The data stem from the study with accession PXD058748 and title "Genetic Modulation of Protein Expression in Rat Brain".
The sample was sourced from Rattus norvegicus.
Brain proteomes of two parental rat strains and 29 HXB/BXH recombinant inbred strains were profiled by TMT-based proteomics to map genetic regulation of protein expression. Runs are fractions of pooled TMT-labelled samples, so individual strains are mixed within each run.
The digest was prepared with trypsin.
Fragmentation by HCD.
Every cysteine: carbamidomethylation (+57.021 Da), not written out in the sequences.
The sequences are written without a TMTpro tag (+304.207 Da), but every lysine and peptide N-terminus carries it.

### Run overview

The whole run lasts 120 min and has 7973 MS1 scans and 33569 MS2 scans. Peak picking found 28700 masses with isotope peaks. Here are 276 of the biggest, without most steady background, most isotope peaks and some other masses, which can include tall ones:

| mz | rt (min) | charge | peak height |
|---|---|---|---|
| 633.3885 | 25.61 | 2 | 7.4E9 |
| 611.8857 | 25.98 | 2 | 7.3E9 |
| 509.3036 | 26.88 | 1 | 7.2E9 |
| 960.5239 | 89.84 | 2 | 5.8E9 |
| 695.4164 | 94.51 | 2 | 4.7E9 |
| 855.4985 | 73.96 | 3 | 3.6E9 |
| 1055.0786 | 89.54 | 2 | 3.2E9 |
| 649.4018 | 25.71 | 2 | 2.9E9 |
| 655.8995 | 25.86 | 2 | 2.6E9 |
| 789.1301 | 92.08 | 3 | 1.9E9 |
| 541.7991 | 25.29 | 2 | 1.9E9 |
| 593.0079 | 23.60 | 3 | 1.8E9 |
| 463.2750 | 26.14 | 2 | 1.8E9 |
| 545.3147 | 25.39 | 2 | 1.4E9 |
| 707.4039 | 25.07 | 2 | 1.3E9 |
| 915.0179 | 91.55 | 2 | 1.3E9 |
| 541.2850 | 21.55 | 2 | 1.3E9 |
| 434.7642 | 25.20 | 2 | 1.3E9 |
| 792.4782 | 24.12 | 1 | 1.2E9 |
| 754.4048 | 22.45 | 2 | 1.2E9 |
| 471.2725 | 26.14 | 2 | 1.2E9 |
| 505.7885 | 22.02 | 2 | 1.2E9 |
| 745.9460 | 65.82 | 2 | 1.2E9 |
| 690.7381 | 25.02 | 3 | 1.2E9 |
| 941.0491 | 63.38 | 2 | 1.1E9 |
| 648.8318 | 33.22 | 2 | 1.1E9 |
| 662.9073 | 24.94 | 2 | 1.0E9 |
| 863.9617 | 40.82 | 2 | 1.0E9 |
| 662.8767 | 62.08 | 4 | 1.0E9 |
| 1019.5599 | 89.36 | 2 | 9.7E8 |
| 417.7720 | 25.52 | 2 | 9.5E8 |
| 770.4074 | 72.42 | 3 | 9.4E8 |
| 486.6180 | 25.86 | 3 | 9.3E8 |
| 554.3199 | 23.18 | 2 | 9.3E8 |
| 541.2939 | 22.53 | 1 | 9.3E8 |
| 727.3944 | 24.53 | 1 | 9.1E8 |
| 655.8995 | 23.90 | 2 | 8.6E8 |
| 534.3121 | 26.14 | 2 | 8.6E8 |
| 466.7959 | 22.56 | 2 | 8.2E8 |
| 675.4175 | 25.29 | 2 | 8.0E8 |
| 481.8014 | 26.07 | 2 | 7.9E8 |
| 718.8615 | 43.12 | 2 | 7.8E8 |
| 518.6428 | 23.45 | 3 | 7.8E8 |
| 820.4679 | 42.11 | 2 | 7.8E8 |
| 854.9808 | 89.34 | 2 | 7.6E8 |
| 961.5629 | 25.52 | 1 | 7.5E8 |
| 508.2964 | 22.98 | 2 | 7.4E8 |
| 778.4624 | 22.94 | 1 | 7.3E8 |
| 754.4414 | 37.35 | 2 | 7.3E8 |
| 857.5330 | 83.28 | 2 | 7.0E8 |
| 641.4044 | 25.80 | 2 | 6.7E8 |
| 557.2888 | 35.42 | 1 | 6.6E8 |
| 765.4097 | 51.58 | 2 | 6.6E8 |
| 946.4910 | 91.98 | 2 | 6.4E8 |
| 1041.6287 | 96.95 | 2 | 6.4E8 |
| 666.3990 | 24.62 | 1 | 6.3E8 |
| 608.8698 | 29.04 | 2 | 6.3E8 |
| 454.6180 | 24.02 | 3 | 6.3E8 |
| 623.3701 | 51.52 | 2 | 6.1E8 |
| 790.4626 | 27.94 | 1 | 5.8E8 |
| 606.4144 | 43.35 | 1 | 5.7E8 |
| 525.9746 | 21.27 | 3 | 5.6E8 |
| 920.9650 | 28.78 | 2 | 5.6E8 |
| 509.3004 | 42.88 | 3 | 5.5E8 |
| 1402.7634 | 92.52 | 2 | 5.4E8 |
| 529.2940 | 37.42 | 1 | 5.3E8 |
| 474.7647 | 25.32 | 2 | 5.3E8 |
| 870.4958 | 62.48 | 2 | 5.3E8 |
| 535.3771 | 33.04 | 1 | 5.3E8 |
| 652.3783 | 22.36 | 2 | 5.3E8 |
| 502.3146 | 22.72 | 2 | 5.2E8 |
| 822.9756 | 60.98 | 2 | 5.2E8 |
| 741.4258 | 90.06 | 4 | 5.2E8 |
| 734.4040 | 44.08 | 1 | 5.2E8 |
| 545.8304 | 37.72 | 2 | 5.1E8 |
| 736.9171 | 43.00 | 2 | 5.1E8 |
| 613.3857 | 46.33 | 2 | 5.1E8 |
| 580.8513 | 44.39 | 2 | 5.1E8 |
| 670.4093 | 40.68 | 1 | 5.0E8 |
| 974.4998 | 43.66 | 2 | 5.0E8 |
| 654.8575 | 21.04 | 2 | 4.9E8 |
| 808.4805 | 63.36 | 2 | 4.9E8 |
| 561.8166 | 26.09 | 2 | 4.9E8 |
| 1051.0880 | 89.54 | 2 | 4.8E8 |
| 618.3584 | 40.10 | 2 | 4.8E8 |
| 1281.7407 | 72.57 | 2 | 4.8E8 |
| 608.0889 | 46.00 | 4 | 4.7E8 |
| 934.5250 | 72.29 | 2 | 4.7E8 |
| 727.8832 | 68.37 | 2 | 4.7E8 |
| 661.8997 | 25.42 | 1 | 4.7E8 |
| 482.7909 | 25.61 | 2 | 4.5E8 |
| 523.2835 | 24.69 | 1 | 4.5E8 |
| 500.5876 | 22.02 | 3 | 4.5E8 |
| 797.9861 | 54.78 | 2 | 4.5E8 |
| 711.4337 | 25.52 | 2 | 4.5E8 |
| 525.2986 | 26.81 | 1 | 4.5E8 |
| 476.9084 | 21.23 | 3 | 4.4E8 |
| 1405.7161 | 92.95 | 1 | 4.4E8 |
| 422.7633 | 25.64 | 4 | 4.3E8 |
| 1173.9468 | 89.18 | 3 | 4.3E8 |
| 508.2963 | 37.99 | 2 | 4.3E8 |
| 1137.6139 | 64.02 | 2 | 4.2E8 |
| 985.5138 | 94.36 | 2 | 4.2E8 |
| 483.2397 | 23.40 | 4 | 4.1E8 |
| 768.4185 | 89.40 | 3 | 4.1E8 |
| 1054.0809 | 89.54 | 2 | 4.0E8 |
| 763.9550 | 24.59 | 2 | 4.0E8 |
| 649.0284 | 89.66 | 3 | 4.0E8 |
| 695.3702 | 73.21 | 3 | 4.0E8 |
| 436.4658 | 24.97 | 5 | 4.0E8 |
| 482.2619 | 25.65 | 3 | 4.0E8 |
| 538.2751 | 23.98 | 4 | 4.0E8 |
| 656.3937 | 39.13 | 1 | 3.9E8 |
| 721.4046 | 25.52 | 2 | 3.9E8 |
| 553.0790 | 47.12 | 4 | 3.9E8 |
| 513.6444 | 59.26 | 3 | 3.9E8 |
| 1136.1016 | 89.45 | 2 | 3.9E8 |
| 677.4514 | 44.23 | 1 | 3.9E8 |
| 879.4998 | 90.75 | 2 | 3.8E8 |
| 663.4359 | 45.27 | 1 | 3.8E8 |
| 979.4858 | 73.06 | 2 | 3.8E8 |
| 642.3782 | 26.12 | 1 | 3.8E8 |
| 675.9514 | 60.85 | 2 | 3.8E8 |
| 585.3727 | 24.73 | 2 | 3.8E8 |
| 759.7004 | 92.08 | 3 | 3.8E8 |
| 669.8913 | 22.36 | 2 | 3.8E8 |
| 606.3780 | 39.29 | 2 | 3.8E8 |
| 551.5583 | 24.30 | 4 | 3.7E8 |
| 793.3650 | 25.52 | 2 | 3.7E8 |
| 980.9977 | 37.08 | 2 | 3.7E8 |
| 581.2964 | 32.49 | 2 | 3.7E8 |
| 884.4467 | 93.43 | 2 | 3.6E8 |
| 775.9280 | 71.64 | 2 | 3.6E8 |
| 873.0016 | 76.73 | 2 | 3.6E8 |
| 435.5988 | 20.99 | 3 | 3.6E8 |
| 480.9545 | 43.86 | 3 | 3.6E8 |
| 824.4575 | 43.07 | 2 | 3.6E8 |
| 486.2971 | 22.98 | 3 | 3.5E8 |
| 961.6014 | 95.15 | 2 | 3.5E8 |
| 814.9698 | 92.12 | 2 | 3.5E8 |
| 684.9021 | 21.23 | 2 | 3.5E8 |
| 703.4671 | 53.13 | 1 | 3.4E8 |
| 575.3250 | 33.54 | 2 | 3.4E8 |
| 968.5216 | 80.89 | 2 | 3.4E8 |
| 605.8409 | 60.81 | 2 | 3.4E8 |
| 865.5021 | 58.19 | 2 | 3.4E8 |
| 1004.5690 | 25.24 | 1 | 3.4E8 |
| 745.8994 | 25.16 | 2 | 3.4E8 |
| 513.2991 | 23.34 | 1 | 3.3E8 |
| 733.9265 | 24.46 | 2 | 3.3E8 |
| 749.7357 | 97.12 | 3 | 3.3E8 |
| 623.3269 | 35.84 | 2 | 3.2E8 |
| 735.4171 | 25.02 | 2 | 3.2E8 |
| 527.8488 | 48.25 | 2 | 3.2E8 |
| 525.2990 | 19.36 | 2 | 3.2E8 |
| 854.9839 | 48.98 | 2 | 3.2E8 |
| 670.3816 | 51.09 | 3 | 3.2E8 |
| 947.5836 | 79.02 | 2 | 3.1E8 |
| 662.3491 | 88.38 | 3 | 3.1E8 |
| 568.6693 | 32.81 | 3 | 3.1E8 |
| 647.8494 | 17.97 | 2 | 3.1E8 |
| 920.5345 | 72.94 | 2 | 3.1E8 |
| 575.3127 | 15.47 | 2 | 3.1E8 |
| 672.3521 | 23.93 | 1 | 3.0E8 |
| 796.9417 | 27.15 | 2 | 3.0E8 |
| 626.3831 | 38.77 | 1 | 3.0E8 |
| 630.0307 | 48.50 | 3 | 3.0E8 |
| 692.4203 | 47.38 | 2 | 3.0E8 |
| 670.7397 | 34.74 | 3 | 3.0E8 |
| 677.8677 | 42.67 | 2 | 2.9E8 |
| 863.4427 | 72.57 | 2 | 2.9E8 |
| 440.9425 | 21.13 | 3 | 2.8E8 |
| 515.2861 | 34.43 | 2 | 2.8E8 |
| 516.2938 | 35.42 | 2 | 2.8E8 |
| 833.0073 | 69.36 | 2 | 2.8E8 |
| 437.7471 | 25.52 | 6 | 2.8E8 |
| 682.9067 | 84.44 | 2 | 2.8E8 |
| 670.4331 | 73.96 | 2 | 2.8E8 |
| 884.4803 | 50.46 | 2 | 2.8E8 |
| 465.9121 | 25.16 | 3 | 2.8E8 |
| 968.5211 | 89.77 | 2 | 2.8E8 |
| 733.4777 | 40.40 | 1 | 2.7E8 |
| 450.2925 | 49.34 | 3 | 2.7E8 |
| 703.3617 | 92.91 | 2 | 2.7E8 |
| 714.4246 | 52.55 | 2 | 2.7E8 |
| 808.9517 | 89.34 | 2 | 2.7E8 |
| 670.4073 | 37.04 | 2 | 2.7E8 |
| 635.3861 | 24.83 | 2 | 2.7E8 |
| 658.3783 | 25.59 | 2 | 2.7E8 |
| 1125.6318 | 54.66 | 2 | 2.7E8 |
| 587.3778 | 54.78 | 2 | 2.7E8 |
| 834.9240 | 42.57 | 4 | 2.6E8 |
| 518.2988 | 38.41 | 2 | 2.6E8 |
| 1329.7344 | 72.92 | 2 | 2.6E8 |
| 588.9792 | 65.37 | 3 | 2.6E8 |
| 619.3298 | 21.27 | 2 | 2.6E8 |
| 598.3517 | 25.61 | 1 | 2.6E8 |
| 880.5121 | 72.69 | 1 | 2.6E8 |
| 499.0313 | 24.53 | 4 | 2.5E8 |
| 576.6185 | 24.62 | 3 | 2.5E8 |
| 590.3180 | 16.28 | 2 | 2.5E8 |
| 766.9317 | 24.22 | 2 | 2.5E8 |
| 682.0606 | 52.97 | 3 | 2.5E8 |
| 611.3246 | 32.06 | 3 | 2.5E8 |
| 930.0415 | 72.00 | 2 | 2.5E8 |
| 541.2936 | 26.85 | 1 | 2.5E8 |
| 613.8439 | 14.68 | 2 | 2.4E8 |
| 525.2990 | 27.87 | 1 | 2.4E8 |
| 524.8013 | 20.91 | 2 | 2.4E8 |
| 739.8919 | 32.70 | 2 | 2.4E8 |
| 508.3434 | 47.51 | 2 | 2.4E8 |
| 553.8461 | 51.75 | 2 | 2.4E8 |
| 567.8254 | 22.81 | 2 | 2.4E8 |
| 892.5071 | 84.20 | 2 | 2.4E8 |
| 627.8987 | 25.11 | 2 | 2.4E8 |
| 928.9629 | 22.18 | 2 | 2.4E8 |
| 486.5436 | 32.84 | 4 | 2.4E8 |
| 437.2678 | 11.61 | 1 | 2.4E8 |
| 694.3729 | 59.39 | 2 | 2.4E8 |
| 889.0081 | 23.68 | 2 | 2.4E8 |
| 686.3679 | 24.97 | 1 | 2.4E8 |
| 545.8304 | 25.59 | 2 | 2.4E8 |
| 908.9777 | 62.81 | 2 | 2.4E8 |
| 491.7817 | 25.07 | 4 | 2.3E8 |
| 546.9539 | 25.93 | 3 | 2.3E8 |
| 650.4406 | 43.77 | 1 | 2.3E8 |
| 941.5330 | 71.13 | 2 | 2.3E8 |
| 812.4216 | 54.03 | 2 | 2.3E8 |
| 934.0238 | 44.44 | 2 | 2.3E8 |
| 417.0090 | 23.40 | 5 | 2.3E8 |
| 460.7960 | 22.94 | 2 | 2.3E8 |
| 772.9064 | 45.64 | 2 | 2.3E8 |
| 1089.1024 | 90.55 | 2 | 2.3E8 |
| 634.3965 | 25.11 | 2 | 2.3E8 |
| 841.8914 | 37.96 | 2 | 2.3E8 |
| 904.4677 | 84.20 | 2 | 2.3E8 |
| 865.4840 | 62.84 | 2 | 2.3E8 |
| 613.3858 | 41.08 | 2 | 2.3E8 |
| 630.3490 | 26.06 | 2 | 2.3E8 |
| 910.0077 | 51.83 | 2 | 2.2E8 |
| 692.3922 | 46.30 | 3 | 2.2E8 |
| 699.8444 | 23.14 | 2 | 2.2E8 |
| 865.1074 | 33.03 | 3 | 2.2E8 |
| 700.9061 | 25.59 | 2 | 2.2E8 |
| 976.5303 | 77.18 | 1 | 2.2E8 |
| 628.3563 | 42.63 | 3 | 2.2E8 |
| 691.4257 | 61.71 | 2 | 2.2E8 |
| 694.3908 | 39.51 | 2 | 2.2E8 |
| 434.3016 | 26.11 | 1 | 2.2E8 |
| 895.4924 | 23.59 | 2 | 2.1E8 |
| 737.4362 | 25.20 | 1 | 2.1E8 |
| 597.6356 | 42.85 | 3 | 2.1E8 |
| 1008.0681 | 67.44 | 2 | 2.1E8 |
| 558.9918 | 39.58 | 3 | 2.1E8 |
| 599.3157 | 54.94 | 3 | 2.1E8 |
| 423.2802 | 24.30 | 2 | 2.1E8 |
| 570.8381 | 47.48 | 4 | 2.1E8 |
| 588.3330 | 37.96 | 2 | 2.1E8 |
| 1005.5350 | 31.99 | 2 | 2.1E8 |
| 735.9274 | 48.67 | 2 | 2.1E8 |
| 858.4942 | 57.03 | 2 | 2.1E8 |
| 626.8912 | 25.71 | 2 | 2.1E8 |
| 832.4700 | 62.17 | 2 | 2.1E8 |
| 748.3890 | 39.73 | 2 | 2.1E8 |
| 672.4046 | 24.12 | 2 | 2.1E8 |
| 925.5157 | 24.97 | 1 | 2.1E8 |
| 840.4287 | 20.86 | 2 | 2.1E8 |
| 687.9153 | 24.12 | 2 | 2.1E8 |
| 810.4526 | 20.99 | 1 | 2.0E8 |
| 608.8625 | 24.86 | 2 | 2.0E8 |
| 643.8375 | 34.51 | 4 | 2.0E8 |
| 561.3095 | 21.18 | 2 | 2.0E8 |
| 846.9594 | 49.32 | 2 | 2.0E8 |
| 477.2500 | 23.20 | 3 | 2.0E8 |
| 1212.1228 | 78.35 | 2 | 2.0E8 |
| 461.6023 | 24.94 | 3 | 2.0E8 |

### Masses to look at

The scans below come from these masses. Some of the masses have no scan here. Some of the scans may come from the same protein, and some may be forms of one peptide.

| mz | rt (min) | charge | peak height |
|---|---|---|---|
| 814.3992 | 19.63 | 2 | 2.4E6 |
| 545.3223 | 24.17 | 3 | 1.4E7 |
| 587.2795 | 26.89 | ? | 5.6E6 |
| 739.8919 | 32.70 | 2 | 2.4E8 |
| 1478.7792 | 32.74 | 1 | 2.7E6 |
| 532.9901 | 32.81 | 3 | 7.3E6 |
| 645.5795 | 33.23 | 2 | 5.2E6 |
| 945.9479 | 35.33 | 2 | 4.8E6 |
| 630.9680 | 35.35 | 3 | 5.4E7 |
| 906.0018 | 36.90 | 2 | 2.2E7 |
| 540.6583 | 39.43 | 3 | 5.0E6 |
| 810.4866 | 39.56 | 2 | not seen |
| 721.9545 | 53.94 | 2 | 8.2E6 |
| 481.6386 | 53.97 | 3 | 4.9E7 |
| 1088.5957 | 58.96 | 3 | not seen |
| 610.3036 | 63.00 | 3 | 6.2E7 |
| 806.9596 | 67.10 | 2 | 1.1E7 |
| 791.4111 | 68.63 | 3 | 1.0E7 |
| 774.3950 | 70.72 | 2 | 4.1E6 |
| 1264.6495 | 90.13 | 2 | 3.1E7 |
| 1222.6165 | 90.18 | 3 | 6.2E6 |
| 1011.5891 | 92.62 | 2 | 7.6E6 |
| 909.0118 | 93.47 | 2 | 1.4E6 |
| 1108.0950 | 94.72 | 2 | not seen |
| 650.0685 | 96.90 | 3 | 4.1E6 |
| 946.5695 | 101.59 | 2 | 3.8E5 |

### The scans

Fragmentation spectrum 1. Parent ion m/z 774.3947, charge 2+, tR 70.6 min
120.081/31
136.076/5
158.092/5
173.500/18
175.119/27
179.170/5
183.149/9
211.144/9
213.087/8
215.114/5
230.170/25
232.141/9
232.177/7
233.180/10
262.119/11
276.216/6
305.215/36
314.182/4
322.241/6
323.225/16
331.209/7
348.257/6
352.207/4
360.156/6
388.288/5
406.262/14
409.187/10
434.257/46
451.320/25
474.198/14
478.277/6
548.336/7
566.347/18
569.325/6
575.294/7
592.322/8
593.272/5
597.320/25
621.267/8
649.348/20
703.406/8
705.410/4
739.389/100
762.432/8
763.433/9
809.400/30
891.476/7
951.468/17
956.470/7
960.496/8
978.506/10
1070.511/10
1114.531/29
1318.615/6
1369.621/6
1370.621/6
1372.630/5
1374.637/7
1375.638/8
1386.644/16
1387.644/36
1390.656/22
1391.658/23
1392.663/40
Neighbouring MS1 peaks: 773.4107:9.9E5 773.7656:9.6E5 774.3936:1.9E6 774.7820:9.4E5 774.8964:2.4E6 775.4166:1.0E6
Peak assignments: 120.081 (immonium F); 136.076 (immonium Y); 158.092 (y1-NH3); 175.119 (y1); 213.087 (int PD); 215.114 (y2-NH3); 232.141 (y2); 262.119 (int FN); 305.215 (tag ion); 314.182 (y3-NH3); 331.209 (y3); 360.156 (int PDF); 406.262 (a1); 409.187 (int FNF); 434.257 (b1); 474.198 (int PDFN); 478.277 (y4); 569.325 (a2); 575.294 (y5-NH3); 592.322 (y5); 597.320 (b2); 621.267 (int PDFNF); 739.389 (y6); 809.400 (b4); 951.468 (y8); 956.470 (b5); 1070.511 (b6); 1114.531 (y9)
Candidate: EYPDFNFVGR [99%]
Protein: KH domain-containing RNA-binding protein QKI (Qki, Q91XU1)

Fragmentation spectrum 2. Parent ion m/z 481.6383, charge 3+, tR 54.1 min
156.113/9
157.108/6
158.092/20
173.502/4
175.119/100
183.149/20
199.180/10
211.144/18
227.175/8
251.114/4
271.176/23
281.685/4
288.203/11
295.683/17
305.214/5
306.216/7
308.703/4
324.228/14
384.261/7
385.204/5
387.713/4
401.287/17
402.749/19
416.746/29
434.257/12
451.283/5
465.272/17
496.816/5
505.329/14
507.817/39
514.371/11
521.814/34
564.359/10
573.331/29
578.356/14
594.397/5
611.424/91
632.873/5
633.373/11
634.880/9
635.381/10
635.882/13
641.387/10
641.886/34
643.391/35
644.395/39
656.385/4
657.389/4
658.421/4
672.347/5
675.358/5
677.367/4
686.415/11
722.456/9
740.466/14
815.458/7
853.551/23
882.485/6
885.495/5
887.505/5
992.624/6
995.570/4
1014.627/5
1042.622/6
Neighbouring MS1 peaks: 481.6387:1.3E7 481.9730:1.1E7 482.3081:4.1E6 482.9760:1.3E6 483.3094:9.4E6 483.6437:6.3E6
Peak assignments: 157.108 (y1-H2O); 158.092 (y1-NH3); 175.119 (y1); 183.149 (int PI-CO); 199.180 (int II-CO); 211.144 (int PI); 227.175 (int II); 271.176 (y2-NH3); 288.203 (y2); 295.683 (b2++); 305.214 (tag ion); 306.216 (y5++); 324.228 (int PII); 384.261 (y3-NH3); 401.287 (y3); 416.746 (b4++); 434.257 (b1); 465.272 (b5++); 496.816 (y8-NH3++); 505.329 (y8++); 514.371 (y4); 521.814 (b6++); 573.331 (b2-NH3); 578.356 (b7++); 594.397 (y5-NH3); 611.424 (y5); 686.415 (b3-NH3); 722.456 (y6-H2O); 740.466 (y6); 815.458 (b4-NH3); 853.551 (y7); 992.624 (y8-NH3); 1014.627 (a6); 1042.622 (b6)
Candidate: ERLEPIILR [99%]
Protein: Neuronal cell adhesion molecule (Nrcam, P97686)

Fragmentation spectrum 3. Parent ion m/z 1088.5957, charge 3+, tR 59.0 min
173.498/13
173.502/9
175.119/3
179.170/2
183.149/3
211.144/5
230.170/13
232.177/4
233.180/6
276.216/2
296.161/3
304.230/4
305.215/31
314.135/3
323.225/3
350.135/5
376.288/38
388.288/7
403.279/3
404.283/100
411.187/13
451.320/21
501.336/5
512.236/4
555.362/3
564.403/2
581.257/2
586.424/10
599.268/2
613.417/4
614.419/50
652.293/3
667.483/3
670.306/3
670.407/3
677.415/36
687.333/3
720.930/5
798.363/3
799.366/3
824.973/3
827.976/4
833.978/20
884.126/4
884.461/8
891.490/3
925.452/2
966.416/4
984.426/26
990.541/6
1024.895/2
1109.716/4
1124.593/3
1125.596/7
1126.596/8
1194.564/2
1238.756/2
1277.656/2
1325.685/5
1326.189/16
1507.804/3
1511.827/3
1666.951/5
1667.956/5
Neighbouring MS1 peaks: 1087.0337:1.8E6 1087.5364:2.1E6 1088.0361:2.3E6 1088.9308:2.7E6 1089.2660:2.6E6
Peak assignments: 183.149 (int PL-CO); 211.144 (int PL); 296.161 (int PPT); 305.215 (tag ion); 314.135 (int PTD); 376.288 (a1); 404.283 (b1); 411.187 (int PPTD); 451.320 (y1); 501.336 (b2); 512.236 (int PPTDT); 555.362 (y4++); 586.424 (a3); 599.268 (int PPTDTS); 614.419 (b3); 670.407 (y6++); 677.415 (y3); 720.930 (y7++); 824.973 (y9-H2O++); 833.978 (y9++); 884.126 (y19+++); 884.461 (y19+++ iso1); 891.490 (y10++); 990.541 (int PETTEK); 1109.716 (y4); 1238.756 (y5); 1325.685 (y19++); 1666.951 (y9); 1667.956 (y9 iso1)
Candidate: VPLPPTDTSAQADPETTEKPEK [99%]
Protein: PDZ domain-containing protein 8 (Pdzd8, D3ZXY2)

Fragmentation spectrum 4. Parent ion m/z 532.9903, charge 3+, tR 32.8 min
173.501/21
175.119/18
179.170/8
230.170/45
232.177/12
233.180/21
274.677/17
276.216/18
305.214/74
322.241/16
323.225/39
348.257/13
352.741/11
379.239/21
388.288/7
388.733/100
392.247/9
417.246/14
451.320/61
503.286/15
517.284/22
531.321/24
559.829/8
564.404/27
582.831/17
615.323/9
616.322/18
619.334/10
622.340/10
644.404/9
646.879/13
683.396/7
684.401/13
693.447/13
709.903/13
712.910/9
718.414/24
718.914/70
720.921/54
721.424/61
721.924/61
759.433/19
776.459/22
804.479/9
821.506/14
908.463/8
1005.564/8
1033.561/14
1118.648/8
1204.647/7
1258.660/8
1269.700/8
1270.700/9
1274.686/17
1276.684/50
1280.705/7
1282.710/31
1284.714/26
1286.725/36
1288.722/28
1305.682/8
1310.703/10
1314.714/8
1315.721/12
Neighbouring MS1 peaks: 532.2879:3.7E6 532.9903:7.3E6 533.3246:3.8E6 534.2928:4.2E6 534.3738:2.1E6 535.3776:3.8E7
Peak assignments: 274.677 (b2++); 305.214 (tag ion); 388.733 (b4++); 392.247 (b1); 451.320 (y1); 517.284 (b6++); 531.321 (b2-NH3); 564.404 (y2); 644.404 (b3-NH3); 693.447 (y3); 759.433 (b4-NH3); 776.459 (b4); 804.479 (y4-NH3); 821.506 (y4); 1005.564 (a6); 1033.561 (b6)
Candidate: SRLDQELK [99%]
Protein: Small ribosomal subunit protein uS4 (Rps9, P29314)

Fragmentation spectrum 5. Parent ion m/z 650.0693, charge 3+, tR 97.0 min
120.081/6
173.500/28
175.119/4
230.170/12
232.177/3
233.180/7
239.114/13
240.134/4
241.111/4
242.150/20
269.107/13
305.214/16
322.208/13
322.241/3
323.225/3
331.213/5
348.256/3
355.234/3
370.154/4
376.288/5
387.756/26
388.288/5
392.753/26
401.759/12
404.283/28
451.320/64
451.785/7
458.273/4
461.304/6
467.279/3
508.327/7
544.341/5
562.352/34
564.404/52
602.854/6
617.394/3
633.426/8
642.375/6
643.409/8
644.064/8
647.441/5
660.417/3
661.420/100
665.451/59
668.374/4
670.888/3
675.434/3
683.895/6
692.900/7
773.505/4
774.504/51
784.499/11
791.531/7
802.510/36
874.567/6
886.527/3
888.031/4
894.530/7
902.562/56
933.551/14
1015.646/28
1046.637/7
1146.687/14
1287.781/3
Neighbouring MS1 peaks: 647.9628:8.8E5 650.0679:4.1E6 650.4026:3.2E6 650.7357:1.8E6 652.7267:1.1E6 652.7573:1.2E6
Peak assignments: 239.114 (int HT); 241.111 (int MH-CO); 242.150 (int LQ); 269.107 (int MH); 305.214 (tag ion); 355.234 (int LQL); 370.154 (int MHT); 376.288 (a1); 392.753 (y4-H2O++); 401.759 (y4++); 404.283 (b1); 451.320 (y1); 458.273 (y5-H2O++); 461.304 (b2); 467.279 (y5++); 544.341 (b3-H2O); 562.352 (b3); 564.404 (y2); 633.426 (a4); 642.375 (b9++); 643.409 (b4-H2O); 644.064 (parent-H2O+++); 647.441 (y3-H2O); 661.420 (b4); 665.451 (y3); 683.895 (b10-H2O++); 692.900 (b10++); 774.504 (b5); 784.499 (y4-H2O); 802.510 (y4); 874.567 (a6); 902.562 (b6); 933.551 (y5); 1015.646 (b7); 1046.637 (y6); 1146.687 (b8); 1287.781 (y8)
Candidate: VGTVLQLMHTLK [99%]
Protein: Neurobeachin (Nbea, A0A8I6AB61)

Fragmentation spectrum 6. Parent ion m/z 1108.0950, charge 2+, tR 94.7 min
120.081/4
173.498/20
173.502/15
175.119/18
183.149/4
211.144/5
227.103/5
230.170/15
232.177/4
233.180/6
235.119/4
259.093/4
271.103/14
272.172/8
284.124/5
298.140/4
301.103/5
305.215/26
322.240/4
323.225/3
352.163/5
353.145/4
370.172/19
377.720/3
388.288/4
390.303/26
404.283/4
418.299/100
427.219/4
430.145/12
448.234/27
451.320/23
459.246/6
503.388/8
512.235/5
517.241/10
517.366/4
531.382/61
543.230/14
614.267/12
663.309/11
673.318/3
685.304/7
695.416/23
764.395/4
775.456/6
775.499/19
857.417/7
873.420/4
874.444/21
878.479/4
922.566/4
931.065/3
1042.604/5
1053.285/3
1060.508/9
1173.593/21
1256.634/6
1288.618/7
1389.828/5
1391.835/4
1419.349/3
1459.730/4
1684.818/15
Peak assignments: 175.119 (y1); 183.149 (int IP-CO); 211.144 (int IP); 227.103 (int PE); 284.124 (int PEG); 305.215 (tag ion); 390.303 (a1); 418.299 (b1); 427.219 (int PLTD); 448.234 (y3); 503.388 (a2); 512.235 (int PEGID); 531.382 (b2); 857.417 (y7-NH3); 874.444 (y7); 1042.604 (b7); 1060.508 (y9); 1173.593 (y10); 1288.618 (y11); 1684.818 (y15)
Candidate: LIPEGIDIGEPLTDCLR [90%]
Protein: E3 ubiquitin-protein ligase HERC2 (Herc2, A0A0G2JUC9)

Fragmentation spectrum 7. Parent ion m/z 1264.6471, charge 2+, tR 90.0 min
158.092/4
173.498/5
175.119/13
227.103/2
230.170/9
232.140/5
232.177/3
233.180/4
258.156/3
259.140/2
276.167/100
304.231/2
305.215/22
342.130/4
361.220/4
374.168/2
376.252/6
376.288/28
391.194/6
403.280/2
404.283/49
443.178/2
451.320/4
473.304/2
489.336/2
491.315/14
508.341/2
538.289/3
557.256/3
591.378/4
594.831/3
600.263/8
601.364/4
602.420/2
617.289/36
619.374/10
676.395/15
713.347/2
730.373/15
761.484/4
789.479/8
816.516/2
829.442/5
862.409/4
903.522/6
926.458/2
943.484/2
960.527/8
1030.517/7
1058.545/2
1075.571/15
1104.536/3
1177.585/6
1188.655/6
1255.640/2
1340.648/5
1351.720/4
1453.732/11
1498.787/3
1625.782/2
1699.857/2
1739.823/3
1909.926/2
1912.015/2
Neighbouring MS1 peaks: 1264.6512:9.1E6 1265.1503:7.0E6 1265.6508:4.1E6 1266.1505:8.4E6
Peak assignments: 158.092 (y1-NH3); 175.119 (y1); 227.103 (int PE); 258.156 (y2-H2O); 259.140 (y2-NH3); 276.167 (y2); 305.215 (tag ion); 342.130 (int PED); 374.168 (y3-NH3); 376.288 (a1); 391.194 (y3); 404.283 (b1); 443.178 (int PEDT); 473.304 (b2-H2O); 491.315 (b2); 591.378 (a3); 600.263 (y5-NH3); 601.364 (b3-H2O); 617.289 (y5); 619.374 (b3); 676.395 (b4); 713.347 (y6-NH3); 730.373 (y6); 761.484 (a5); 789.479 (b5); 829.442 (y7); 903.522 (b6); 926.458 (y8-NH3); 943.484 (y8); 1030.517 (y9); 1058.545 (b8-NH3); 1075.571 (b8); 1177.585 (y10); 1188.655 (b9); 1255.640 (parent-H2O++); 1340.648 (y11); 1351.720 (b10); 1453.732 (y12); 1498.787 (b11); 1625.782 (y14); 1699.857 (b13); 1739.823 (y15); 1909.926 (y17); 1912.015 (b15)
Candidate: VSQGLNGDLYFSNVLPEDTR [99%]
Protein: Neuronal cell adhesion molecule (Nrcam, P97686)

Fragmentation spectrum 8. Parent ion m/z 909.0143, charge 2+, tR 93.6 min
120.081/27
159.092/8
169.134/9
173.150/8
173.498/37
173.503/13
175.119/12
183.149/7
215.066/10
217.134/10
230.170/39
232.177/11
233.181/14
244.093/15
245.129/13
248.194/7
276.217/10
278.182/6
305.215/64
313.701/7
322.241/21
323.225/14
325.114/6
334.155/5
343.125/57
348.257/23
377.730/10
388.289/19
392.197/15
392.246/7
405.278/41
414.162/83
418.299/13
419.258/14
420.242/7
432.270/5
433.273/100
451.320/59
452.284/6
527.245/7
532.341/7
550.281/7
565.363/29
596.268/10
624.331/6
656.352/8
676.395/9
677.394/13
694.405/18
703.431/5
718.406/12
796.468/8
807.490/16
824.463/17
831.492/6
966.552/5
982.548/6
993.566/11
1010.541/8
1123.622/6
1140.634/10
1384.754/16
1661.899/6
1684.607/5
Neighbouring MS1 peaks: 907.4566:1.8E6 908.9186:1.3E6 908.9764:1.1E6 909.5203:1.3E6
Peak assignments: 120.081 (immonium F); 159.092 (immonium W); 305.215 (tag ion); 392.197 (int PFF); 405.278 (a1); 433.273 (b1); 451.320 (y1); 565.363 (y2); 676.395 (y3-H2O); 677.394 (b3); 694.405 (y3); 796.468 (a4); 807.490 (y4); 824.463 (b4); 982.548 (a5); 993.566 (y5); 1010.541 (b5); 1123.622 (b6); 1140.634 (y6); 1384.754 (y8)
Candidate: QPFFWLENK [99%]
Protein: Protein-tyrosine kinase 2-beta (Ptk2b, P70600)

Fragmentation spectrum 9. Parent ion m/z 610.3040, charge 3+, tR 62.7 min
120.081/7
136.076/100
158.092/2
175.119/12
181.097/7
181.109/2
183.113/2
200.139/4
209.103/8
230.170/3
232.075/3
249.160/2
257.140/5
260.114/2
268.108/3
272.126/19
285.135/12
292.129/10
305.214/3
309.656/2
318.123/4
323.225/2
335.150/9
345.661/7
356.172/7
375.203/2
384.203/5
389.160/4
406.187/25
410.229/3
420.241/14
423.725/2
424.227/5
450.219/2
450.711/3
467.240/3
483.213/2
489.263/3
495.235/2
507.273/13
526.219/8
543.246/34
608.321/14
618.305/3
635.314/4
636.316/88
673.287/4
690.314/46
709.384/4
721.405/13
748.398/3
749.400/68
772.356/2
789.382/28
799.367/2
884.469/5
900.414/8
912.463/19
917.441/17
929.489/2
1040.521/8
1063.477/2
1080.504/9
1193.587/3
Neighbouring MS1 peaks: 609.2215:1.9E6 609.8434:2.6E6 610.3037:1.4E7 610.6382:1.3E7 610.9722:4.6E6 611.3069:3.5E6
Peak assignments: 120.081 (immonium F); 136.076 (immonium Y); 158.092 (y1-NH3); 175.119 (y1); 181.109 (int HA-CO); 209.103 (int HA); 232.075 (int AC); 257.140 (int FH-CO); 272.126 (y4++); 285.135 (int FH); 292.129 (int YQ); 305.214 (tag ion); 318.123 (y2-NH3); 335.150 (y2); 345.661 (y5++); 356.172 (int FHA); 375.203 (int QVF); 384.203 (int VFH); 389.160 (y3-NH3); 406.187 (y3); 420.241 (b1); 450.711 (y7-NH3++); 489.263 (b2-H2O); 507.273 (b2); 526.219 (y4-NH3); 543.246 (y4); 608.321 (a3); 618.305 (b3-H2O); 636.316 (b3); 673.287 (y5-NH3); 690.314 (y5); 721.405 (a4); 749.400 (b4); 772.356 (y6-NH3); 789.382 (y6); 884.469 (a5); 900.414 (y7-NH3); 912.463 (b5); 917.441 (y7); 1040.521 (b6); 1063.477 (y8-NH3); 1080.504 (y8); 1193.587 (y9)
Candidate: DSELYQVFHACR [99%]
Protein: Dihydropyrimidinase-related protein 5 (Dpysl5, Q9JHU0)

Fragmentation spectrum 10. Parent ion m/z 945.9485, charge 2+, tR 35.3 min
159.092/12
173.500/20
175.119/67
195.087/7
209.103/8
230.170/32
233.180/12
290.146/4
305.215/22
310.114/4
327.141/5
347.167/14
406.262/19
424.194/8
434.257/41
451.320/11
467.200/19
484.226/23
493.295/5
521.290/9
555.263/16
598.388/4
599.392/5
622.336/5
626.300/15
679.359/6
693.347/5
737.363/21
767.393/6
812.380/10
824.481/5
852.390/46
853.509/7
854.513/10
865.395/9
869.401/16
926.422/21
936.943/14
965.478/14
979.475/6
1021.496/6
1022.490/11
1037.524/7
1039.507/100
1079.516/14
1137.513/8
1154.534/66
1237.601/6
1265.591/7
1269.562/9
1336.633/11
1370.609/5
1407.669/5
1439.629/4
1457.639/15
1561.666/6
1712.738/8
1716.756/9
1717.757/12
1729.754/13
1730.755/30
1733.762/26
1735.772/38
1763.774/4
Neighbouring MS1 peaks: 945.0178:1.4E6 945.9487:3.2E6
Peak assignments: 159.092 (immonium W); 175.119 (y1); 195.087 (int HG); 209.103 (int AH); 290.146 (y2); 305.215 (tag ion); 310.114 (int HGD); 347.167 (y3); 406.262 (a1); 434.257 (b1); 467.200 (y4-NH3); 484.226 (y4); 493.295 (a2); 521.290 (b2); 555.263 (y5); 622.336 (b3); 626.300 (y6); 737.363 (b4); 812.380 (y7); 852.390 (b5); 869.401 (y8); 926.422 (y9); 936.943 (parent-H2O++); 965.478 (b6); 1021.496 (y10-H2O); 1022.490 (b7); 1039.507 (y10); 1079.516 (b8); 1137.513 (y11-NH3); 1154.534 (y11); 1237.601 (a9); 1265.591 (b9); 1269.562 (y12); 1336.633 (b10); 1370.609 (y13); 1407.669 (b11); 1439.629 (y14-H2O); 1457.639 (y14)
Candidate: ESTDDLGGWAAHGDR [99%]
Protein: Reticulon-3 (Rtn3, Q6RJR6)

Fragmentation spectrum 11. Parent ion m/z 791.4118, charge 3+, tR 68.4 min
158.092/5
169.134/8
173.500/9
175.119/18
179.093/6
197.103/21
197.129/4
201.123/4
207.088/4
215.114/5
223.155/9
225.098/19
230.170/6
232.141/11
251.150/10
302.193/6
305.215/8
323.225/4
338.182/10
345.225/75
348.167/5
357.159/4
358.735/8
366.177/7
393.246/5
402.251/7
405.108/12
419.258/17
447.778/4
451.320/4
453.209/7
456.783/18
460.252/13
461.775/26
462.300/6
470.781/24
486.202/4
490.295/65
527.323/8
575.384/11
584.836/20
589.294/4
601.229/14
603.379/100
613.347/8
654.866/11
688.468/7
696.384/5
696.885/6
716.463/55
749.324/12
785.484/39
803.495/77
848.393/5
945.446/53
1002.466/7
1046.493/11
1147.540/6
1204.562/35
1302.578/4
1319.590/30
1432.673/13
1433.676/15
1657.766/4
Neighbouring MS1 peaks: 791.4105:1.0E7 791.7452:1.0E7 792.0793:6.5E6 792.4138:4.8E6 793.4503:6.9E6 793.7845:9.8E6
Peak assignments: 158.092 (y1-NH3); 169.134 (int PV-CO); 175.119 (y1); 197.103 (int SH-CO); 197.129 (int PV); 201.123 (int IS); 207.088 (int SH-H2O); 215.114 (y2-NH3); 223.155 (int HL-CO); 225.098 (int SH); 232.141 (y2); 251.150 (int HL); 305.215 (tag ion); 338.182 (int ISH); 345.225 (y3); 357.159 (int PVC); 366.177 (int HLD); 405.108 (int CED); 419.258 (b1); 453.209 (int SHLD); 460.252 (y4); 461.775 (b6-H2O++); 462.300 (a2); 470.781 (b6++); 486.202 (int PVCE); 490.295 (b2); 527.323 (b7++); 575.384 (a3); 584.836 (b8++); 589.294 (y5); 601.229 (int PVCED); 603.379 (b3); 613.347 (b9++); 654.866 (b10-H2O++); 688.468 (a4); 716.463 (b4); 749.324 (y6); 785.484 (b5-H2O); 803.495 (b5); 848.393 (y7); 945.446 (y8); 1046.493 (y9); 1147.540 (y10); 1204.562 (y11); 1319.590 (y12); 1432.673 (y13); 1433.676 (y13 iso1)
Candidate: NALISHLDGTTPVCEDIGR [99%]
Protein: Cytochrome b-c1 complex subunit 1, mitochondrial (Uqcrc1, Q68FY0)

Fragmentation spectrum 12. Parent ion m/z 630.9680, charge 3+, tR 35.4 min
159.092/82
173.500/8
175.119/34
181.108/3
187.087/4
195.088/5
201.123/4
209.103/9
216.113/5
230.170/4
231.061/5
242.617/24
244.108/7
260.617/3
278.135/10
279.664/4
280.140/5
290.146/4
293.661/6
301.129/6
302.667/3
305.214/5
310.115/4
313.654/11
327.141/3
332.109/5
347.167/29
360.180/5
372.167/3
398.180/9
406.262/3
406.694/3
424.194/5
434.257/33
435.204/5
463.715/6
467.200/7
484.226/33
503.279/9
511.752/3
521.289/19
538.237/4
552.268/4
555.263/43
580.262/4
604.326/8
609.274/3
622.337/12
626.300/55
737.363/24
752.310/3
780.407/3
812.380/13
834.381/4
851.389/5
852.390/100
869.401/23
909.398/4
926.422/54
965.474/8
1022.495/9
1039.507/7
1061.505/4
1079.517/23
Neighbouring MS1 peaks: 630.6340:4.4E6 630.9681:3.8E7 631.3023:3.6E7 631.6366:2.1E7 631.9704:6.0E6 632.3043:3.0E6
Same neutral mass as scan 10, in a different charge state and at about the same time. The peaks in common include scan 10's y3, y4, y5, y6, y7, y8, y9 and y10.
Peak assignments: 159.092 (immonium W); 175.119 (y1); 181.108 (int AH-CO); 195.088 (int HG); 209.103 (int AH); 216.113 (int GW-CO); 231.061 (int DD); 242.617 (y4++); 244.108 (int GW); 278.135 (y5++); 280.140 (int AAH); 290.146 (y2); 301.129 (int GGW); 305.214 (tag ion); 310.115 (int HGD); 313.654 (y6++); 332.109 (int TDD); 347.167 (y3); 372.167 (int GGWA); 398.180 (y7-NH3++); 406.262 (a1); 406.694 (y7++); 434.257 (b1); 435.204 (y8++); 463.715 (y9++); 467.200 (y4-NH3); 484.226 (y4); 503.279 (b2-H2O); 521.289 (b2); 538.237 (y5-NH3); 555.263 (y5); 604.326 (b3-H2O); 609.274 (y6-NH3); 622.337 (b3); 626.300 (y6); 737.363 (b4); 812.380 (y7); 834.381 (b5-H2O); 851.389 (y8-H2O); 852.390 (b5); 869.401 (y8); 909.398 (y9-NH3); 926.422 (y9); 965.474 (b6); 1022.495 (b7); 1039.507 (y10); 1061.505 (b8-H2O); 1079.517 (b8)
Candidate: ESTDDLGGWAAHGDR [99%]
Protein: Reticulon-3 (Rtn3, Q6RJR6)

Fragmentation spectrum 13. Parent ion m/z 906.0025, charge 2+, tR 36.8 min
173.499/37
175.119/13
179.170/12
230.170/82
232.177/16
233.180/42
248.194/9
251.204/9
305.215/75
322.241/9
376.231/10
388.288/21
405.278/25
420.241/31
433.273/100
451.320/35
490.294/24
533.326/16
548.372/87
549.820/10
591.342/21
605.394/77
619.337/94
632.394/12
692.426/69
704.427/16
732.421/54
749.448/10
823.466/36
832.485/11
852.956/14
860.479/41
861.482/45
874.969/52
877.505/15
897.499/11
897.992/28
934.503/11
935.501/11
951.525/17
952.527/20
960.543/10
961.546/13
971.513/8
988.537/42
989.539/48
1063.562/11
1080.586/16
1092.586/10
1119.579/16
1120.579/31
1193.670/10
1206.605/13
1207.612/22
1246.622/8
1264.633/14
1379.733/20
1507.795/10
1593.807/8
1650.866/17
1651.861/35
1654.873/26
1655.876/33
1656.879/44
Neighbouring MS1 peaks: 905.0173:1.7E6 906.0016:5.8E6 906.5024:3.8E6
Peak assignments: 305.215 (tag ion); 405.278 (a1); 433.273 (b1); 451.320 (y1); 490.294 (b2); 548.372 (y2); 591.342 (a3); 605.394 (y3); 619.337 (b3); 692.426 (y4); 704.427 (a4); 732.421 (b4); 823.466 (y5); 832.485 (a5); 860.479 (b5); 861.482 (b5 iso1); 934.503 (y6-NH3); 935.501 (y6-NH3 iso1); 951.525 (y6); 960.543 (a6); 971.513 (b6-NH3); 988.537 (b6); 989.539 (b6 iso1); 1119.579 (b7); 1206.605 (b8)
Candidate: QGELQQMSGPK [99%]
Protein: Ephexin-1 (Ngef, Q5BKC9)

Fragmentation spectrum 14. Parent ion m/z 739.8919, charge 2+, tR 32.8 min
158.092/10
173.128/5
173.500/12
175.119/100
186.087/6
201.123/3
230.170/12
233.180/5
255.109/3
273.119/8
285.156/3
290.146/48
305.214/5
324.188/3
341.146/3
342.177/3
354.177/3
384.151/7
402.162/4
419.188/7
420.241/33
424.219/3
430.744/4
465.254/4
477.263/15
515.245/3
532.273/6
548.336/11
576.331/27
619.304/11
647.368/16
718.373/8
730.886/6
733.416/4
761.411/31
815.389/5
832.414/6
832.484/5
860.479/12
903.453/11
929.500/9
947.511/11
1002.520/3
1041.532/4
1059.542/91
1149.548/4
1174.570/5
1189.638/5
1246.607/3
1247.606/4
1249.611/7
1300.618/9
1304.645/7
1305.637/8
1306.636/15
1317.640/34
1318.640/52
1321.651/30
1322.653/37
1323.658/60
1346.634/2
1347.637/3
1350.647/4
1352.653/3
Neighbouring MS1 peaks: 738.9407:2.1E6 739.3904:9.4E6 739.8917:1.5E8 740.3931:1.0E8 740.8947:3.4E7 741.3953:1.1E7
Peak assignments: 158.092 (y1-NH3); 173.128 (int SI-CO); 175.119 (y1); 186.087 (int AN); 201.123 (int SI); 273.119 (y2-NH3); 285.156 (int VAN); 290.146 (y2); 305.214 (tag ion); 342.177 (int GVAN); 402.162 (y3-NH3); 419.188 (y3); 420.241 (b1); 477.263 (b2); 515.245 (y4-NH3); 532.273 (y4); 548.336 (a3); 576.331 (b3); 619.304 (y5); 647.368 (b4); 718.373 (y6); 730.886 (parent-H2O++); 733.416 (a5); 761.411 (b5); 815.389 (y7-NH3); 832.414 (y7); 832.484 (a6); 860.479 (b6); 903.453 (y8); 929.500 (b7-H2O); 947.511 (b7); 1002.520 (y9); 1041.532 (y10-H2O); 1059.542 (y10); 1189.638 (b9)
Candidate: DGVANVSIEDR [99%]
Protein: Superoxide dismutase [Cu-Zn] (Sod1, P07632)

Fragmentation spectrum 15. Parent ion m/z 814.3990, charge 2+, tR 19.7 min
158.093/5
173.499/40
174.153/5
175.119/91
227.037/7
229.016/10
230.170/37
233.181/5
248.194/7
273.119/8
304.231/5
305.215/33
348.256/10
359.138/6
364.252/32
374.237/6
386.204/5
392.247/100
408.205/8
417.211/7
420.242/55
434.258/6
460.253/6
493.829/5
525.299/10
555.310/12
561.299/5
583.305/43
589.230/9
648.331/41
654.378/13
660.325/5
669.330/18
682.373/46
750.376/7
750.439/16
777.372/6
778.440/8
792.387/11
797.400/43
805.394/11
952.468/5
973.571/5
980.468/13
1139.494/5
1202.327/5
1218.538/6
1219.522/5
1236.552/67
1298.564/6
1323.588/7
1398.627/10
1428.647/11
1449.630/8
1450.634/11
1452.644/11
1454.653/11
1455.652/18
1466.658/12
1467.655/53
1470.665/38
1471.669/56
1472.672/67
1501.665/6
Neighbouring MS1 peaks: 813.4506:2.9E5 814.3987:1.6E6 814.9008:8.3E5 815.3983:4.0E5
Peak assignments: 158.093 (y1-NH3); 175.119 (y1); 273.119 (y2-NH3); 305.215 (tag ion); 359.138 (int PCT); 364.252 (a1); 386.204 (y3-NH3); 392.247 (b1); 460.253 (y4); 561.299 (y5); 589.230 (int PCTTE); 648.331 (y6); 750.376 (b4); 777.372 (y7); 805.394 (parent-H2O++); 952.468 (a6); 980.468 (b6); 1139.494 (y10); 1218.538 (y11-H2O); 1219.522 (y11-NH3); 1236.552 (y11)
Candidate: SPCTTESTGLDR [99%]
Protein: Reticulon-3 (Rtn3, Q6RJR6)

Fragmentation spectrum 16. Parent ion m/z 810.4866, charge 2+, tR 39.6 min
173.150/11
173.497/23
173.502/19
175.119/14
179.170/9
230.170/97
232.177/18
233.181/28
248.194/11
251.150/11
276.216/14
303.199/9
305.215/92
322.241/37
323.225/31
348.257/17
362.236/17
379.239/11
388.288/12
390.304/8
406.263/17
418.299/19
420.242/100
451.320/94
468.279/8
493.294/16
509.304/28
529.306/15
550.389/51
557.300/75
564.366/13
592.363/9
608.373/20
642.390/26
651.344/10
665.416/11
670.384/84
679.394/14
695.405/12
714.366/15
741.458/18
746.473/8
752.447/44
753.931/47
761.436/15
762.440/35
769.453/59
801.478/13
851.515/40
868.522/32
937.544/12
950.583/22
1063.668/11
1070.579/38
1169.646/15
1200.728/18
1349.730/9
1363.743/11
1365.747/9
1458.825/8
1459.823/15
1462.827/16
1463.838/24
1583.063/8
Peak assignments: 251.150 (int HL); 305.215 (tag ion); 420.242 (b1); 451.320 (y1); 529.306 (a2); 550.389 (y2); 557.300 (b2); 642.390 (a3); 665.416 (y3); 670.384 (b3); 741.458 (a4); 752.447 (y4); 769.453 (b4); 801.478 (parent-H2O++); 851.515 (y5); 868.522 (b5); 937.544 (b6-H2O); 950.583 (y6); 1063.668 (y7); 1070.579 (b7); 1169.646 (b8); 1200.728 (y8)
Candidate: DHLVVSDVK [99%]
Protein: Neuronal cell adhesion molecule (Nrcam, P97686)

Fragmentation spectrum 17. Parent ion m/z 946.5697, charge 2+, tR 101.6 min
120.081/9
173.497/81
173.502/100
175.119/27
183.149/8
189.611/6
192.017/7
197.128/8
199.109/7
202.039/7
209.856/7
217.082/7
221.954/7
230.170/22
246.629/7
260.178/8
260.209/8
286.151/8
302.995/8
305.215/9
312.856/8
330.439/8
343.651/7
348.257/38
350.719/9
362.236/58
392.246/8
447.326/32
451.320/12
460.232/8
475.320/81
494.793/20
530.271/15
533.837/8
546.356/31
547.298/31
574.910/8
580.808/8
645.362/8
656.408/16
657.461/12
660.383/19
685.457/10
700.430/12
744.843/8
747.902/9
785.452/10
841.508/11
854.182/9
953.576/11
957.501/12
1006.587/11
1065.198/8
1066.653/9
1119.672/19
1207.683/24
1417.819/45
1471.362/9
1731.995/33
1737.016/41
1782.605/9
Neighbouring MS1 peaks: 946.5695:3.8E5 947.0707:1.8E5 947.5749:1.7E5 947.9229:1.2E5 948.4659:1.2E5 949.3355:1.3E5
Peak assignments: 120.081 (immonium F); 175.119 (y1); 286.151 (y2-NH3); 305.215 (tag ion); 362.236 (b1); 447.326 (a2); 475.320 (b2); 530.271 (y4-NH3); 547.298 (y4); 645.362 (int PLSSFL); 657.461 (a4); 660.383 (y5); 685.457 (b4); 841.508 (b6-H2O); 1006.587 (b7); 1119.672 (b8); 1207.683 (y10); 1417.819 (y12)
Candidate: GLPLSSFLILPFQR [99%]
Protein: Ephexin-1 (Ngef, Q5BKC9)

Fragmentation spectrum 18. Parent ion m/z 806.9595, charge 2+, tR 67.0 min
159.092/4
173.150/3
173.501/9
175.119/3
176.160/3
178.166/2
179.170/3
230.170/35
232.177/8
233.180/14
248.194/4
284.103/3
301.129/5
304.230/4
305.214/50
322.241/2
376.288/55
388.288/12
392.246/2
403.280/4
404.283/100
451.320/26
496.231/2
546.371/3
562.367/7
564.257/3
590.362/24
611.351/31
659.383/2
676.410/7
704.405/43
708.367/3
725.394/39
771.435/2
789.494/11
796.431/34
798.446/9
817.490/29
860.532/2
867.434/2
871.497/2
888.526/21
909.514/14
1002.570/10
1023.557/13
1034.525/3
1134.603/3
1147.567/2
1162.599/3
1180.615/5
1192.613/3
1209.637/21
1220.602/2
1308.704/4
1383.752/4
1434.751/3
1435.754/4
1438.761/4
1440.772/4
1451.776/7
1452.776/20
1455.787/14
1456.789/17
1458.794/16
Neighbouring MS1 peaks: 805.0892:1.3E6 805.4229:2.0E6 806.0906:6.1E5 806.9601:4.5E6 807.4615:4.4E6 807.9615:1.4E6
Peak assignments: 159.092 (immonium W); 301.129 (int WN); 305.214 (tag ion); 376.288 (a1); 404.283 (b1); 451.320 (y1); 562.367 (a2); 590.362 (b2); 611.351 (y2); 676.410 (a3); 704.405 (b3); 708.367 (y3-NH3); 725.394 (y3); 789.494 (a4); 796.431 (y4); 798.446 (parent-NH3++); 817.490 (b4); 860.532 (a5); 871.497 (b5-NH3); 888.526 (b5); 909.514 (y5); 1002.570 (b6); 1023.557 (y6); 1134.603 (a7); 1162.599 (b7); 1192.613 (y7-NH3); 1209.637 (y7)
Candidate: VWNLANCK [99%]
Protein: Small ribosomal subunit protein RACK1 (Rack1, P63245)

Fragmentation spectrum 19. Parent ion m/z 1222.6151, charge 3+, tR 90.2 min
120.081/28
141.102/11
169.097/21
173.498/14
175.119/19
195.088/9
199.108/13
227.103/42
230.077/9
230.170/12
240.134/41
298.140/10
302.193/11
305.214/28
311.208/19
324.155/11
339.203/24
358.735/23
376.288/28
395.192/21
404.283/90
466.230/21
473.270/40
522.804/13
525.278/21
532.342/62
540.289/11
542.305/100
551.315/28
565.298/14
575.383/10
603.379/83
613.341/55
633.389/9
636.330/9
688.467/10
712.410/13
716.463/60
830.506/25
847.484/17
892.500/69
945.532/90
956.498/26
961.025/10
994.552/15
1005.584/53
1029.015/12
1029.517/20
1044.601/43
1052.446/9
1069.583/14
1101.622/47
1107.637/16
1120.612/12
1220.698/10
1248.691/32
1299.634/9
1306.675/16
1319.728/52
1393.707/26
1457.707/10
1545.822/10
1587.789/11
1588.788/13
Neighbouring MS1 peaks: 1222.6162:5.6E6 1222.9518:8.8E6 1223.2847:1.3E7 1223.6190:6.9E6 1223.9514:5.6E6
Peak assignments: 120.081 (immonium F); 141.102 (int AP-CO); 169.097 (int AP); 175.119 (y1); 195.088 (int GH); 199.108 (int PE-CO); 227.103 (int PE); 230.077 (int ND); 240.134 (int PAA); 298.140 (int APE); 305.214 (tag ion); 324.155 (int PEP); 339.203 (int PAAV); 376.288 (a1); 395.192 (int APEP); 404.283 (b1); 466.230 (int PEPAA); 525.278 (y5-NH3); 532.342 (b2); 542.305 (y5); 565.298 (int PEPAAV); 575.383 (a3); 603.379 (b3); 613.341 (y6); 688.467 (a4); 712.410 (y7); 716.463 (b4); 830.506 (b5); 892.500 (y9-CH4SO); 945.532 (b6); 956.498 (y9); 1005.584 (y10-CH4SO); 1044.601 (b7); 1069.583 (y10); 1101.622 (b8); 1120.612 (y11-CH4SO); 1220.698 (a9); 1248.691 (b9); 1306.675 (y13-CH4SO); 1319.728 (b10); 1393.707 (y14-CH4SO); 1457.707 (y14); 1545.822 (b12); 1587.789 (y16-CH4SO); 1588.788 (y16-CH4SO iso1)
Candidate: VQALNDVGFAPEPAAVMGHSGEDLPM(ox)VAPGNVR [99%]
Protein: Neuronal cell adhesion molecule (Nrcam, P97686)

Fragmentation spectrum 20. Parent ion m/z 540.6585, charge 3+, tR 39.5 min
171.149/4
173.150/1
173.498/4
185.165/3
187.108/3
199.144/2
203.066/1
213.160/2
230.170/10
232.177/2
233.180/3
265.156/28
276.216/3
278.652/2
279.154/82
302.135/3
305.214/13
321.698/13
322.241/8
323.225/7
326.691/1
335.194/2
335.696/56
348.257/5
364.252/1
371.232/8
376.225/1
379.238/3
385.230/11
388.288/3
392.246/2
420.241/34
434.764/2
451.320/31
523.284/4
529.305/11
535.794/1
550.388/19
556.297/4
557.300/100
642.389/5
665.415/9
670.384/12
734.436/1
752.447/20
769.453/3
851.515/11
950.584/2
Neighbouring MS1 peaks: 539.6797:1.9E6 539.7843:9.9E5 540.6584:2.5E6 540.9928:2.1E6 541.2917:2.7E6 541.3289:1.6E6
The same neutral mass as scan 16, at another charge and at about the same time. Recurring here: that scan's b3, b4, y1, y2, y3, y4, y5 and y6.
Peak assignments: 171.149 (int VV-CO); 185.165 (int LV-CO); 187.108 (int VS); 199.144 (int VV); 203.066 (int SD); 213.160 (int LV); 279.154 (b2++); 302.135 (int VSD); 305.214 (tag ion); 326.691 (b3-H2O++); 335.696 (b3++); 376.225 (b4-H2O++); 385.230 (b4++); 392.246 (a1); 420.241 (b1); 434.764 (b5++); 451.320 (y1); 529.305 (a2); 535.794 (b7++); 550.388 (y2); 557.300 (b2); 642.389 (a3); 665.415 (y3); 670.384 (b3); 734.436 (y4-H2O); 752.447 (y4); 769.453 (b4); 851.515 (y5); 950.584 (y6)
Candidate: DHLVVSDVK [99%]
Protein: Neuronal cell adhesion molecule (Nrcam, P97686)

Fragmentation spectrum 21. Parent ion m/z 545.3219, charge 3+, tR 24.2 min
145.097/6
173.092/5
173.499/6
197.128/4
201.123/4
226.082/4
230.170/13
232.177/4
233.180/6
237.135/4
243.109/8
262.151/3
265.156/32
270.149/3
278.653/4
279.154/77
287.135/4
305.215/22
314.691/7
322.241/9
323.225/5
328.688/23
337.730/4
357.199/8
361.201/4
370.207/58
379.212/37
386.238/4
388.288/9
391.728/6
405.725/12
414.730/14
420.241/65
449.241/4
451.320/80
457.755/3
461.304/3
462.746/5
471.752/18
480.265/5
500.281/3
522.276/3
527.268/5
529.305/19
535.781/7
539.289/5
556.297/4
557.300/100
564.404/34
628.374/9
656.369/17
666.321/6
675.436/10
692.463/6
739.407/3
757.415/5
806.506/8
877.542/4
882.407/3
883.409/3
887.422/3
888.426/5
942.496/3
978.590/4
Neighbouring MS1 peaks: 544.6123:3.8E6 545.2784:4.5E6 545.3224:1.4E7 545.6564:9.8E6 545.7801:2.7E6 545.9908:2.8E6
Peak assignments: 145.097 (int TA-CO); 173.092 (int TA); 201.123 (int VT); 237.135 (int HV); 243.109 (int NQ); 270.149 (b2-H2O++); 279.154 (b2++); 287.135 (int TAN); 305.215 (tag ion); 328.688 (b3++); 370.207 (b4-H2O++); 379.212 (b4++); 405.725 (b5-H2O++); 414.730 (b5++); 420.241 (b1); 451.320 (y1); 462.746 (b6-H2O++); 471.752 (b6++); 527.268 (b7-NH3++); 529.305 (a2); 535.781 (b7++); 539.289 (b2-H2O); 557.300 (b2); 564.404 (y2); 628.374 (a3); 656.369 (b3); 675.436 (y3-NH3); 692.463 (y3); 739.407 (b4-H2O); 757.415 (b4); 806.506 (y4); 877.542 (y5); 942.496 (b6); 978.590 (y6)
Candidate: DHVTANQLK [99%]
Protein: Neurobeachin (Nbea, A0A8I6AB61)

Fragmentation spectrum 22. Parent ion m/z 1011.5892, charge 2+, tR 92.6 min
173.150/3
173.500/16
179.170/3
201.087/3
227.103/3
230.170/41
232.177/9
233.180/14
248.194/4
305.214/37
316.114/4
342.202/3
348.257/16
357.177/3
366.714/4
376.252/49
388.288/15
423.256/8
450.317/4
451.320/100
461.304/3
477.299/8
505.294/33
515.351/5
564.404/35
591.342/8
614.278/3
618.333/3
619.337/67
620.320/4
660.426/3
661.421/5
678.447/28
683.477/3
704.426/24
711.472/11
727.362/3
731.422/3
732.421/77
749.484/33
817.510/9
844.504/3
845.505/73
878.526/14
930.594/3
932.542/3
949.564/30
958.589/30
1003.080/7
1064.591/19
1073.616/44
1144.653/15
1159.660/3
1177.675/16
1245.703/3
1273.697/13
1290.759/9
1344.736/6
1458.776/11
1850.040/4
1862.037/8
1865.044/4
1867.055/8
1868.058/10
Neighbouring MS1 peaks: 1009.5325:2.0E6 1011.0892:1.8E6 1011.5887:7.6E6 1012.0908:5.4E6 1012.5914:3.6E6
Peak assignments: 201.087 (int AE); 305.214 (tag ion); 316.114 (int DAE); 342.202 (int LLD); 348.257 (a1); 357.177 (int ENL); 376.252 (b1); 451.320 (y1); 477.299 (a2); 505.294 (b2); 564.404 (y2); 591.342 (a3); 619.337 (b3); 661.421 (y3-NH3); 678.447 (y3); 704.426 (a4); 732.421 (b4); 749.484 (y4); 817.510 (a5); 845.505 (b5); 878.526 (y5); 930.594 (a6); 932.542 (y6-NH3); 949.564 (y6); 958.589 (b6); 1003.080 (parent-NH3++); 1064.591 (y7); 1073.616 (b7); 1144.653 (b8); 1159.660 (y8-H2O); 1177.675 (y8); 1245.703 (a9); 1273.697 (b9); 1290.759 (y9); 1344.736 (b10); 1458.776 (b11)
Candidate: AENLLLDAEANIK [99%]
Protein: MAP/microtubule affinity-regulating kinase 4 (Mark4, D4A6T9)

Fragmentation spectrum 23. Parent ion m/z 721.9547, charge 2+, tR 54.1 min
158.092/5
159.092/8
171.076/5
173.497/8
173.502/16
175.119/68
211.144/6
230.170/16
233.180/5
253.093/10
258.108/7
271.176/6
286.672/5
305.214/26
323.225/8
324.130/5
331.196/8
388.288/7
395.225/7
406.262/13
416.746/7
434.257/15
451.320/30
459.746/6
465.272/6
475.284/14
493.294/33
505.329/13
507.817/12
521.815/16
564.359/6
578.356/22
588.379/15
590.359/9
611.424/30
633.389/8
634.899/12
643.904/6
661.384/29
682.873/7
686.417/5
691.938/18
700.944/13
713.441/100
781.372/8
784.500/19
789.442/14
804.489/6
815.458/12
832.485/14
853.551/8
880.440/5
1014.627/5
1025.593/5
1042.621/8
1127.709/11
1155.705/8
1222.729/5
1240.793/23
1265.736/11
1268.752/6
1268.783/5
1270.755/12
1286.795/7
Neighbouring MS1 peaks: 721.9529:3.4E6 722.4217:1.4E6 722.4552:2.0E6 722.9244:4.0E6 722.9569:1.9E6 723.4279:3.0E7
The same neutral mass as scan 2, at another charge and at about the same time. The peaks in common include that scan's b5++, b6, b6++, b7++, y1, y5, y7 and y8++.
Peak assignments: 158.092 (y1-NH3); 175.119 (y1); 211.144 (int PI); 271.176 (y2-NH3); 305.214 (tag ion); 406.262 (a1); 416.746 (b4++); 434.257 (b1); 465.272 (b5++); 505.329 (y8++); 521.815 (b6++); 578.356 (b7++); 590.359 (b2); 611.424 (y5); 634.899 (b8++); 686.417 (b3-NH3); 713.441 (parent-NH3++); 804.489 (a4); 815.458 (b4-NH3); 832.485 (b4); 853.551 (y7); 1014.627 (a6); 1025.593 (b6-NH3); 1042.621 (b6); 1127.709 (a7); 1155.705 (b7); 1240.793 (a8); 1268.783 (b8)
Candidate: ERLEPIILR [98%]
Protein: Neuronal cell adhesion molecule (Nrcam, P97686)

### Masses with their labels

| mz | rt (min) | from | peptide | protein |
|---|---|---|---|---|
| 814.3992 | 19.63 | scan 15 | SPCTTESTGLDR | Rtn3 |
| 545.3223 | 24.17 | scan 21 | DHVTANQLK | Nbea |
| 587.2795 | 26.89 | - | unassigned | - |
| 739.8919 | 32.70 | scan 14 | DGVANVSIEDR | Sod1 |
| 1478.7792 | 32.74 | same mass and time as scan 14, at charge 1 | DGVANVSIEDR | Sod1 |
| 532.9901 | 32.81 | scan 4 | SRLDQELK | Rps9 |
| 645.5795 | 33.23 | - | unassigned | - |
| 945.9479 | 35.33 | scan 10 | ESTDDLGGWAAHGDR | Rtn3 |
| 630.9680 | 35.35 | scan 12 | ESTDDLGGWAAHGDR | Rtn3 |
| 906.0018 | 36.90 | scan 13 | QGELQQMSGPK | Ngef |
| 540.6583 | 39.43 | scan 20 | DHLVVSDVK | Nrcam |
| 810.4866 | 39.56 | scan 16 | DHLVVSDVK | Nrcam |
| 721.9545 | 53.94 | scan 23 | ERLEPIILR | Nrcam |
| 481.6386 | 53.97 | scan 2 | ERLEPIILR | Nrcam |
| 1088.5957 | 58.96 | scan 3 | VPLPPTDTSAQADPETTEKPEK | Pdzd8 |
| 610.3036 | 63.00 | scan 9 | DSELYQVFHACR | Dpysl5 |
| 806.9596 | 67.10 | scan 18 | VWNLANCK | Rack1 |
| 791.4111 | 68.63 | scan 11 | NALISHLDGTTPVCEDIGR | Uqcrc1 |
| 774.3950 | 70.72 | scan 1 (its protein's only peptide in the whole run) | EYPDFNFVGR | Qki (rests on one peptide) |
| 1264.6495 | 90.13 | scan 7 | VSQGLNGDLYFSNVLPEDTR | Nrcam |
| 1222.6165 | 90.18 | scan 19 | VQALNDVGFAPEPAAVMGHSGEDLPM(ox)VAPGNVR | Nrcam |
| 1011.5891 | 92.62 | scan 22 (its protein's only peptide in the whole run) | AENLLLDAEANIK | Mark4 (rests on one peptide) |
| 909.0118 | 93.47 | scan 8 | QPFFWLENK | Ptk2b |
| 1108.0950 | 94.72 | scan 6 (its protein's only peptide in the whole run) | LIPEGIDIGEPLTDCLR | Herc2 (rests on one peptide) |
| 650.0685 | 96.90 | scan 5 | VGTVLQLMHTLK | Nbea |
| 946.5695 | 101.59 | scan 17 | GLPLSSFLILPFQR | Ngef |

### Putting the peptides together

- Scans 2, 7, 16, 19, 20 and 23: 4 peptides of Neuronal cell adhesion molecule (Nrcam, P97686). These scans cover residues 150-158, 194-213, 599-607 and 821-853 of its 1214 residues.
- Scans 5 and 21: 2 peptides of Neurobeachin (Nbea, A0A8I6AB61). These scans cover residues 629-640 and 2024-2032 of its 2938 residues.
- Scans 10, 12 and 15: 2 peptides of Reticulon-3 (Rtn3, Q6RJR6). These scans cover residues 233-247 and 321-332 of its 940 residues.
- Scans 13 and 17: 2 peptides of Ephexin-1 (Ngef, Q5BKC9). These scans cover residues 393-406 and 484-494 of its 701 residues.